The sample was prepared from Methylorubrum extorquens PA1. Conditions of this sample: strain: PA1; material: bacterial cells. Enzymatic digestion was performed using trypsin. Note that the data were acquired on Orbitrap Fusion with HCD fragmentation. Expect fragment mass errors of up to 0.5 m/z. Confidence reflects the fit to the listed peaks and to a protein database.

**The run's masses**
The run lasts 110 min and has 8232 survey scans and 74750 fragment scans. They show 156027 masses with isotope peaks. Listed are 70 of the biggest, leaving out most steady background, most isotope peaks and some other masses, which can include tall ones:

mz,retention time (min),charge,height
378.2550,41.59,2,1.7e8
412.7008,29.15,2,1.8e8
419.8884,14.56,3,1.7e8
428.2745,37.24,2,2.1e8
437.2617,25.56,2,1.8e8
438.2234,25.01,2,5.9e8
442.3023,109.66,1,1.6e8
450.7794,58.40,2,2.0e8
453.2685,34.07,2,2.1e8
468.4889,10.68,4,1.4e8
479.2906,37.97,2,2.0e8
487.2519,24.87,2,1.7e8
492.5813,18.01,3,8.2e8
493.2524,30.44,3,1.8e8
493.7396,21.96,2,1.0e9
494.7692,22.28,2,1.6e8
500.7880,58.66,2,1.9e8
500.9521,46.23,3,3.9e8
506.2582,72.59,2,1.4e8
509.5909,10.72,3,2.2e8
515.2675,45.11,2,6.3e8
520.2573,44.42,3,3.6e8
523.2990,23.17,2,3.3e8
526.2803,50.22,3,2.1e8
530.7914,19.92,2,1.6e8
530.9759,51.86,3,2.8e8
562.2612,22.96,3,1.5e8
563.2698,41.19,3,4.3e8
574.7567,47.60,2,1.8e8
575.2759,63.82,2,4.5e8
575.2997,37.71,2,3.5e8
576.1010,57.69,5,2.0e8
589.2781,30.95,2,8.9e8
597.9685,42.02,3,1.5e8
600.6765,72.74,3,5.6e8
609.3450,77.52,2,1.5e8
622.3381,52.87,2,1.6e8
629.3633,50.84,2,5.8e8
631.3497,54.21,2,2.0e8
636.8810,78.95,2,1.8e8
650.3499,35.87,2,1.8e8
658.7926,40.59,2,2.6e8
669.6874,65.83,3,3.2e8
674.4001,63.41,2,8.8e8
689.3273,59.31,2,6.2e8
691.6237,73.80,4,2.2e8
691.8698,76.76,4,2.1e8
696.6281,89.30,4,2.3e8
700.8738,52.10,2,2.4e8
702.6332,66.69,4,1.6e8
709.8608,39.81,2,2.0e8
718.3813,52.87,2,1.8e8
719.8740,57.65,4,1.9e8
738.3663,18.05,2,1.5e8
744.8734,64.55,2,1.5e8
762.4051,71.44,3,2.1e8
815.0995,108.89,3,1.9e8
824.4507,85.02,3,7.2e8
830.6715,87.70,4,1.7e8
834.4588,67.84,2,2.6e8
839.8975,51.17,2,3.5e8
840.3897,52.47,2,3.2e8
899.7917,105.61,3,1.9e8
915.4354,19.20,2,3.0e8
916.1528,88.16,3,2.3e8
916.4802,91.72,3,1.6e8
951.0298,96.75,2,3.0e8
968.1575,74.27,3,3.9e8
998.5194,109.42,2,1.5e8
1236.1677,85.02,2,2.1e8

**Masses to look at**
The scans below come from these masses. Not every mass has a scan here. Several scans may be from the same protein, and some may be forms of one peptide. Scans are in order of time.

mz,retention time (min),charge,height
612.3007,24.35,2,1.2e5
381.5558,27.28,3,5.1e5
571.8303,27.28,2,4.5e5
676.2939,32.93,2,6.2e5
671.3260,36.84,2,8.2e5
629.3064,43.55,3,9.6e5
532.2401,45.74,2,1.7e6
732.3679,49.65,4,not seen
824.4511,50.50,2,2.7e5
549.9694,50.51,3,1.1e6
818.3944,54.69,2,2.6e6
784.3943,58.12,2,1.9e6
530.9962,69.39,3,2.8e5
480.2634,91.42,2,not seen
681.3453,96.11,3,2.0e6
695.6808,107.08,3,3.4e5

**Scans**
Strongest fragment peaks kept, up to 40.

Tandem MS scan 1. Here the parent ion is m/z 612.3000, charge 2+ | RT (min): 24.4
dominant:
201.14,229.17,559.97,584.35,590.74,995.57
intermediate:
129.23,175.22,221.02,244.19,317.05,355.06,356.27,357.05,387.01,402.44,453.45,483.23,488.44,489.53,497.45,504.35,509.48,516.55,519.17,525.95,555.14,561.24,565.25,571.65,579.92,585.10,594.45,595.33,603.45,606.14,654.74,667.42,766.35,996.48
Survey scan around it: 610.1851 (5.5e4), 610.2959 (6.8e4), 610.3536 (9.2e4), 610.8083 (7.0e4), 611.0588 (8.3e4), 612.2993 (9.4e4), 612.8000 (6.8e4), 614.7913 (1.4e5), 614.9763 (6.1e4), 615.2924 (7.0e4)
Annotated peaks: y1-H2O (129.23); a2 (201.14); b2 (229.17); b4 (387.01); y5 (504.35); parent-H2O^2+ (603.45); y6 (667.42); y7 (766.35); y10 (995.57); y10 isotope (996.48)
ID: VEGTAVYDANGK (prob. 90%)
From: PRC-barrel domain protein (TK0001_5058, A0A1P8QJI8, Methylorubrum extorquens)

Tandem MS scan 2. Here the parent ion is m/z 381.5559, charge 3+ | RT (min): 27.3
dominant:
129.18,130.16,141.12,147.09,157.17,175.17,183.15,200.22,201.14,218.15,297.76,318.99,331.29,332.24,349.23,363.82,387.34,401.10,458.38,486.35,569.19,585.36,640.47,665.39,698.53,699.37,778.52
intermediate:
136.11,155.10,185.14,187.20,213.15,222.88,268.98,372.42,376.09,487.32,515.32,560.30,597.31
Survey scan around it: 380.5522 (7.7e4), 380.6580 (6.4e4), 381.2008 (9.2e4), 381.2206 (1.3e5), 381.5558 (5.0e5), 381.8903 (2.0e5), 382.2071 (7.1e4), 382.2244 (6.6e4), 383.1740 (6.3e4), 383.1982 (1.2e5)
Annotated peaks: y1-H2O (129.18); y1 (147.09); a2 or y2-H2O (200.22); y2 (218.15); y4^2+ (222.88); y3 (331.29); y7^2+ (401.10); y8^2+ (458.38); y5 (515.32)
ID: NLDREAIIAK (prob. 99%)
From: DNA polymerase I (polA, B7KNU4, Methylorubrum extorquens)

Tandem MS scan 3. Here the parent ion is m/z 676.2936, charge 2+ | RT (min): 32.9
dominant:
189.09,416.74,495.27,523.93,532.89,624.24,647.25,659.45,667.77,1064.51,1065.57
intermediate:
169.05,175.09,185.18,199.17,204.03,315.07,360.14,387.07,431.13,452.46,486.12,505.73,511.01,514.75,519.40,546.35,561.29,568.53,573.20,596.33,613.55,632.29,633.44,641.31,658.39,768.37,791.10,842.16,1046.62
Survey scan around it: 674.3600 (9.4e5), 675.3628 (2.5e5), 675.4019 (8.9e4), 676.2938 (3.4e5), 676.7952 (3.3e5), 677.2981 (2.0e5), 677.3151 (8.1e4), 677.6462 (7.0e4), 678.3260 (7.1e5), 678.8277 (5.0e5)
Annotated peaks: y2 (189.09); a2 (204.03); b3 (360.14); b4 (431.13); y6 (561.29); b6 (647.25); parent-H2O^2+ (667.77); b11 (1064.51); b11 isotope (1065.57)
ID: C(cam)AQADTSGSEGVVA (prob. 99%)
From: ATP phosphoribosyltransferase regulatory subunit (KEC54_08665, A0AAX3WJA5, Methylorubrum extorquens)

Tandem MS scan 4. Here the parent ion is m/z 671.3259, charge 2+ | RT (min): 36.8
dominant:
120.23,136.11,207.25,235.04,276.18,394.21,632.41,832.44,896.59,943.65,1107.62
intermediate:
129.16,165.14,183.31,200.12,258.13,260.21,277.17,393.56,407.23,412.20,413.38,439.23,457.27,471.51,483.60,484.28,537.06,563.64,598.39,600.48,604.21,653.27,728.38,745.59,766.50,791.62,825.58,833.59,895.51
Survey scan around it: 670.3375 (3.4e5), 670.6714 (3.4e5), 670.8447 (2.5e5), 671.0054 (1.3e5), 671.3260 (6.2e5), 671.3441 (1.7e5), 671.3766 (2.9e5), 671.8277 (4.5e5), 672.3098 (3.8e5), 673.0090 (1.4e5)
Annotated peaks: Imm-F (120.23); y1-H2O (129.16); Imm-Y (136.11); a2 (207.25); b2 (235.04); y2-NH3 (258.13); y5 (632.41); y6-NH3 (728.38); y6 (745.59); y7 (832.44); y7 isotope (833.59); y9 (1107.62)
ID: AYFQSINQDQK (prob. 90%)
From: DNA polymerase I (polA, B7KNU4, Methylorubrum extorquens)

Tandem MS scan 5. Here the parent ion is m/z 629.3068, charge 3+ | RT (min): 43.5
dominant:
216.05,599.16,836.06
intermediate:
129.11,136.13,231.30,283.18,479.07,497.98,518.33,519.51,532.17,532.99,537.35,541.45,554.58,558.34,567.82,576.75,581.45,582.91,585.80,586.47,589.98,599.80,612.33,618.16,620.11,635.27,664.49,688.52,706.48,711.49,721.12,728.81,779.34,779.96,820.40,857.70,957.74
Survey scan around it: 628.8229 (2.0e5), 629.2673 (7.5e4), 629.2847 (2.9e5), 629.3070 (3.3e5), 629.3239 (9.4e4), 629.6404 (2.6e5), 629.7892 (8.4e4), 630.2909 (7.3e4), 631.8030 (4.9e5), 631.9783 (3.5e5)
Annotated peaks: b2 (216.05); y8^2+ (479.07); y10^2+ (599.80); y5 (635.27); y11^2+ (664.49); y6 (706.48); y12^2+ (728.81); y13^2+ (779.34); y7 (820.40); y14^2+ (836.06)
ID: TNITEEQLHNAPEFSR (prob. 99%)
From: PRC-barrel domain protein (TK0001_5058, A0A1P8QJI8, Methylorubrum extorquens)

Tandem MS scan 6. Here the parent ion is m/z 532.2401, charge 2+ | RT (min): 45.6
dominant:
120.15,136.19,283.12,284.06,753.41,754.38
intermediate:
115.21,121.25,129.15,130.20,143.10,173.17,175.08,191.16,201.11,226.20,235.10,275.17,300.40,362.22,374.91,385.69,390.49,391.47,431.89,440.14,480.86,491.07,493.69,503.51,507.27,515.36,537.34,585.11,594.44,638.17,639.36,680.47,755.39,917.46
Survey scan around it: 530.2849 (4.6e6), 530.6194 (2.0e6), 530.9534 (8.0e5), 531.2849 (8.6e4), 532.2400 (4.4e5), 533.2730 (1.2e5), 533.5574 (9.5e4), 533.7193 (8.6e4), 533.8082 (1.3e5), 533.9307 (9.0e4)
Annotated peaks: y1-H2O (129.15); Imm-Y (136.19); y2-NH3 (201.11); y3 (275.17); a2 (283.12); y4 (362.22); y5 (491.07); y6 (638.17); y7 (753.41); b8 (917.46)
ID: FYDFESGAK (prob. 99%)
From: DNA polymerase I (polA, B7KNU4, Methylorubrum extorquens)

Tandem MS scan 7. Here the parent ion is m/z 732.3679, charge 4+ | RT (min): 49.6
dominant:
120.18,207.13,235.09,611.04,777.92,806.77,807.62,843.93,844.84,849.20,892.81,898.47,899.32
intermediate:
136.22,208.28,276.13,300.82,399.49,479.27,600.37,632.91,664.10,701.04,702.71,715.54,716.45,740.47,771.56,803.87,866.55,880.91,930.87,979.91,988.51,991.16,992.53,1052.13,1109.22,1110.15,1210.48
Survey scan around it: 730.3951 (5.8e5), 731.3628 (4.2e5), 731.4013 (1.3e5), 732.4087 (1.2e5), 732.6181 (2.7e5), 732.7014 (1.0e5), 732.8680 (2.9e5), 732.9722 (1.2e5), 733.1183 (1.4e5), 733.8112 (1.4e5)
Annotated peaks: Imm-F (120.18); Imm-Y (136.22); a2 (207.13); b2 (235.09); y6^2+ (300.82); y6 (600.37); y13^2+ (664.10); y22^3+ (806.77); y23^3+ (849.20); y16^2+ (866.55); y24^3+ (898.47); y17^2+ (930.87); y19^2+ (1052.13); y20^2+ (1109.22)
ID: AYFQSINQDQKYNTRPSDGLPTGAVR (prob. 90%)
From: DNA polymerase I (polA, B7KNU4, Methylorubrum extorquens)

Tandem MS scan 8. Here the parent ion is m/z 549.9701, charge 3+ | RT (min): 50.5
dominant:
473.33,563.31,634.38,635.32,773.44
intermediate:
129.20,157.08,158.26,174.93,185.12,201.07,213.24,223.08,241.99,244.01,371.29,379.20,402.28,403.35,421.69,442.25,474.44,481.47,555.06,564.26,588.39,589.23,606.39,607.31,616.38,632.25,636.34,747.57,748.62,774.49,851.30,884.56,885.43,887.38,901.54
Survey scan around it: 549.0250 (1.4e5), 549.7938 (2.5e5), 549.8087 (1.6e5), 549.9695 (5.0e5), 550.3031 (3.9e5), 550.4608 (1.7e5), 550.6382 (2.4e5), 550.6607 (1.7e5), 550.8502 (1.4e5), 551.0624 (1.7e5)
Annotated peaks: b4 (379.20); y4 (402.28); y9-H2O^2+ (442.25); y5 (473.33); b6 (563.31); b6 isotope (564.26); y6 (588.39); a7 (606.39); b7-H2O (616.38); b7 (634.38); b7 isotope (635.32); b8 (747.57); b8 isotope (748.62); y8 (773.44); y8 isotope (774.49); y9 (901.54)
ID: HAGLLAAIQGQDAGAVR (prob. 99%)
From: ATP phosphoribosyltransferase regulatory subunit (KEC54_08665, A0AAX3WJA5, Methylorubrum extorquens)

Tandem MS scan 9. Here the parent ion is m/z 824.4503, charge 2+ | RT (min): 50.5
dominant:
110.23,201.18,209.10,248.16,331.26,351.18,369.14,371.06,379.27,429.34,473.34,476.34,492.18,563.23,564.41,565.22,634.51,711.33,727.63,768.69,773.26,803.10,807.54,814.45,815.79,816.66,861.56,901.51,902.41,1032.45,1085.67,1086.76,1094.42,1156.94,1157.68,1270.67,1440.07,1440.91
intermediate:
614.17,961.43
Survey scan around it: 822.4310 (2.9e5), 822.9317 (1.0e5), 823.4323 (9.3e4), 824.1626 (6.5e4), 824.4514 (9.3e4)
Same neutral mass as scan 8, at another charge and at about the same time. Recurring here: scan 8's b4, b6, b7, y5, y8 and y9.
Annotated peaks: b2 (209.10); b3-H2O (248.16); b4 (379.27); b9-H2O^2+ (429.34); y5 (473.34); b5 (492.18); b6 (563.23); b7 (634.51); y8 (773.26); parent-H2O^2+ (815.79); y9 (901.51); y11 (1085.67); y12 (1156.94); b12-H2O (1157.68); y15 (1440.07); y15 isotope (1440.91)
ID: HAGLLAAIQGQDAGAVR (prob. 99%)
From: ATP phosphoribosyltransferase regulatory subunit (KEC54_08665, A0AAX3WJA5, Methylorubrum extorquens)

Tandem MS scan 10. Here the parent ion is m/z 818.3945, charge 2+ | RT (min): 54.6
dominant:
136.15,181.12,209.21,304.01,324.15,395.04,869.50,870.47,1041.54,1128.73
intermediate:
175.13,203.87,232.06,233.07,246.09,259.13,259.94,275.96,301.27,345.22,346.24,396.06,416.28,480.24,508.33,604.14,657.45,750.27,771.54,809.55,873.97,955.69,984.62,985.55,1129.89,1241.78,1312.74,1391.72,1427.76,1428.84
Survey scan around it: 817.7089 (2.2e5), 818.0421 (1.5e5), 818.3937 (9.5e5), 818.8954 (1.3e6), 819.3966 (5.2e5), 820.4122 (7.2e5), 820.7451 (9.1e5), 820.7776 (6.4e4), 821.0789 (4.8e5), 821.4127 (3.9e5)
Annotated peaks: y1 (175.13); b2 (324.15); y3 (345.22); b3 (395.04); b3 isotope (396.06); y4 (416.28); a4 (480.24); b4 (508.33); y7 (657.45); b7-NH3 (750.27); parent-H2O^2+ (809.55); y9 (869.50); y9 isotope (870.47); y10 (984.62); y11 (1041.54); y12 (1128.73); y12 isotope (1129.89); y13 (1241.78); y14 (1312.74)
ID: YC(cam)AISGDPDAAVAAVR (prob. 99%)
From: ATP phosphoribosyltransferase regulatory subunit (KEC54_08665, A0AAX3WJA5, Methylorubrum extorquens)

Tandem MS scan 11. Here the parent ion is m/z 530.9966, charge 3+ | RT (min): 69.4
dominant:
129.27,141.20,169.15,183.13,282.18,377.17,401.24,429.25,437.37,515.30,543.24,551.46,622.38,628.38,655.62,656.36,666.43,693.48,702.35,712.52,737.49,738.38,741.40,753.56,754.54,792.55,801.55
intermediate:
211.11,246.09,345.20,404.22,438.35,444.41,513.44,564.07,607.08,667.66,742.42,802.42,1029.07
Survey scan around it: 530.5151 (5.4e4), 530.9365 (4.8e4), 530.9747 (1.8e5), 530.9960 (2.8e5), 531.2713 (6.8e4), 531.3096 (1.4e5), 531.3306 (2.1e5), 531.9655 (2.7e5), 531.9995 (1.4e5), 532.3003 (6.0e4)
Annotated peaks: a2 (141.20); b2 (169.15); b3 (282.18); y7^2+ (377.17); y12^3+ (437.37); y9^2+ (515.30); y5 (543.24); b11-H2O^2+ (551.46); y11^2+ (607.08); y12^2+ (655.62); y6 (656.36); y7 (753.56)
ID: APLPALFKPLAPTVR (prob. 99%)
From: Polysaccharide biosynthesis enzyme WcbI domain-containing protein (KEC54_27595, A0AAX3WHT2, Methylorubrum extorquens)

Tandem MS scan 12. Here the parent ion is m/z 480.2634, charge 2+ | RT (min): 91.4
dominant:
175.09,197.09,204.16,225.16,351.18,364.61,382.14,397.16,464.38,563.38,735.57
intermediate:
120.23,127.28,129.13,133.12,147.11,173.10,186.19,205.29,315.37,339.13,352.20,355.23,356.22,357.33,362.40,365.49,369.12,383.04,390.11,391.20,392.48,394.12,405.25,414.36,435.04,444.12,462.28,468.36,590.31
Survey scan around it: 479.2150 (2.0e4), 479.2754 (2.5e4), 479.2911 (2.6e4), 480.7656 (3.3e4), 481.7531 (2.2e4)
Annotated peaks: Imm-F (120.23); y1-H2O (129.13); y1 (147.11); y2-H2O (186.19); a2 (197.09); y2 (204.16); b2 (225.16); y3 (351.18); y3 isotope (352.20); b4 (397.16); y4 (464.38); y5 (563.38); y7 (735.57)
ID: (pyro)-QIGDVLFGK (prob. 99%)
From: DNA polymerase I (polA, B7KNU4, Methylorubrum extorquens)

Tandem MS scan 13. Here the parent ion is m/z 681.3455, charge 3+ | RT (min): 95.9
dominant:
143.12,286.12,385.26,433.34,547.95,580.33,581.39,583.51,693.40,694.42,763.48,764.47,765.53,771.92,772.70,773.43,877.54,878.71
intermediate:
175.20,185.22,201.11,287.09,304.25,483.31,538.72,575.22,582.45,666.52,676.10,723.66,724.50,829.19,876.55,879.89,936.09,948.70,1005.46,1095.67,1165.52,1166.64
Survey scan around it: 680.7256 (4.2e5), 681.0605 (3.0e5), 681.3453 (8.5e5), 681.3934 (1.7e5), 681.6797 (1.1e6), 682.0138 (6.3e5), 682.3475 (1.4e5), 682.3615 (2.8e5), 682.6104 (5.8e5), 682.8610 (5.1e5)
Annotated peaks: y1 (175.20); b2 (201.11); y2 (304.25); y3 (433.34); b11-H2O^2+ (538.72); b11^2+ (547.95); y10^2+ (575.22); y4 (580.33); b12^2+ (583.51); b14-H2O^2+ (666.52); y5 (693.40); y5 isotope (694.42); b7 (724.50); b8-H2O (763.48); y6 (764.47); y6 isotope (765.53); y7 (877.54); y8 or y18-NH3^2+ (948.70); b12 (1165.52)
ID: EAGLTHDGLEAALALFEER (prob. 99%)
From: ATP phosphoribosyltransferase regulatory subunit (KEC54_08665, A0AAX3WJA5, Methylorubrum extorquens)

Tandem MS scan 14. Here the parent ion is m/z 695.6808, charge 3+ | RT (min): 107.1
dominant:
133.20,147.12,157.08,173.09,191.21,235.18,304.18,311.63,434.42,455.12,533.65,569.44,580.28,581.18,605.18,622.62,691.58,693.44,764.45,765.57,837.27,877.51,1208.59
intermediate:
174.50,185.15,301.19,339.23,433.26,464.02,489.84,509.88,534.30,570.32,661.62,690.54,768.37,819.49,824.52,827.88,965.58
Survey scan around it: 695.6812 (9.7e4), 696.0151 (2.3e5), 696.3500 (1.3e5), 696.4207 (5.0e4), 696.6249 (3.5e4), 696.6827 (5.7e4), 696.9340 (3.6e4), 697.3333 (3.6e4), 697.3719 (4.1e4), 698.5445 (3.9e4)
Compared with scan 13, this peptide measures about 43.01 Da heavier. Shared peaks include that scan's y2, y3, y4, y5, y6 and y7. Shifted by that mass, divided by the ion's charge: scan 13's b11^2+ to 569.44, b12 to 1208.59, b12^2+ to 605.18.
Annotated peaks: y1-H2O (157.08); b1 (173.09); b3 (301.19); y2 (304.18); y3 (433.26); b10^2+ (533.65); b11^2+ (569.44); y4 (580.28); y4 isotope (581.18); b12^2+ (605.18); b13^2+ (661.62); y5 (693.44); y6 (764.45); y6 isotope (765.57); b8 (824.52); y7 (877.51); b12 (1208.59)
ID: (carb)-EAGLTHDGLEAALALFEER (prob. 85%)
From: ATP phosphoribosyltransferase regulatory subunit (KEC54_08665, A0AAX3WJA5, Methylorubrum extorquens)

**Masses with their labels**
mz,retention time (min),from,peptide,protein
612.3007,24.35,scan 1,VEGTAVYDANGK,PRC-barrel domain protein (A0A1P8QJI8)
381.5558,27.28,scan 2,NLDREAIIAK,polA
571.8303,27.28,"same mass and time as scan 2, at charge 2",NLDREAIIAK,polA
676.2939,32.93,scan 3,C(cam)AQADTSGSEGVVA,ATP phosphoribosyltransferase regulatory subunit (A0AAX3WJA5)
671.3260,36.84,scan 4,AYFQSINQDQK,polA
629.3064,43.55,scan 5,TNITEEQLHNAPEFSR,PRC-barrel domain protein (A0A1P8QJI8)
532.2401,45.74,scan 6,FYDFESGAK,polA
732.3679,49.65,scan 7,AYFQSINQDQKYNTRPSDGLPTGAVR,polA
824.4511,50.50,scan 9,HAGLLAAIQGQDAGAVR,ATP phosphoribosyltransferase regulatory subunit (A0AAX3WJA5)
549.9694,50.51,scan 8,HAGLLAAIQGQDAGAVR,ATP phosphoribosyltransferase regulatory subunit (A0AAX3WJA5)
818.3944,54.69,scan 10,YC(cam)AISGDPDAAVAAVR,ATP phosphoribosyltransferase regulatory subunit (A0AAX3WJA5)
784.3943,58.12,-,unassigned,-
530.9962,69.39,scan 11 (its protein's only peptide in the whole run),APLPALFKPLAPTVR,Polysaccharide biosynthesis enzyme WcbI domain-containing protein (A0AAX3WHT2) (rests on one peptide)
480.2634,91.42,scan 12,(pyro)-QIGDVLFGK,polA
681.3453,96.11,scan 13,EAGLTHDGLEAALALFEER,ATP phosphoribosyltransferase regulatory subunit (A0AAX3WJA5)
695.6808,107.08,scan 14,(carb)-EAGLTHDGLEAALALFEER,ATP phosphoribosyltransferase regulatory subunit (A0AAX3WJA5)

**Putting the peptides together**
- Scans 1 and 5: 2 peptides of PRC-barrel domain protein (TK0001_5058, A0A1P8QJI8, Methylorubrum extorquens). These scans cover residues 20-31 and 84-99 of its 121 residues.
- Scans 2, 4, 6, 7 and 12: 5 peptides of DNA polymerase I (polA, B7KNU4, Methylorubrum extorquens). These scans cover residues 31-56, 171-179, 189-198 and 699-707 of its 1047 residues.
- Scans 3, 8, 9, 10, 13 and 14: 4 peptides of ATP phosphoribosyltransferase regulatory subunit (KEC54_08665, A0AAX3WJA5, Methylorubrum extorquens). These scans cover residues 194-210, 262-277, 282-300 and 374-387 of its 387 residues.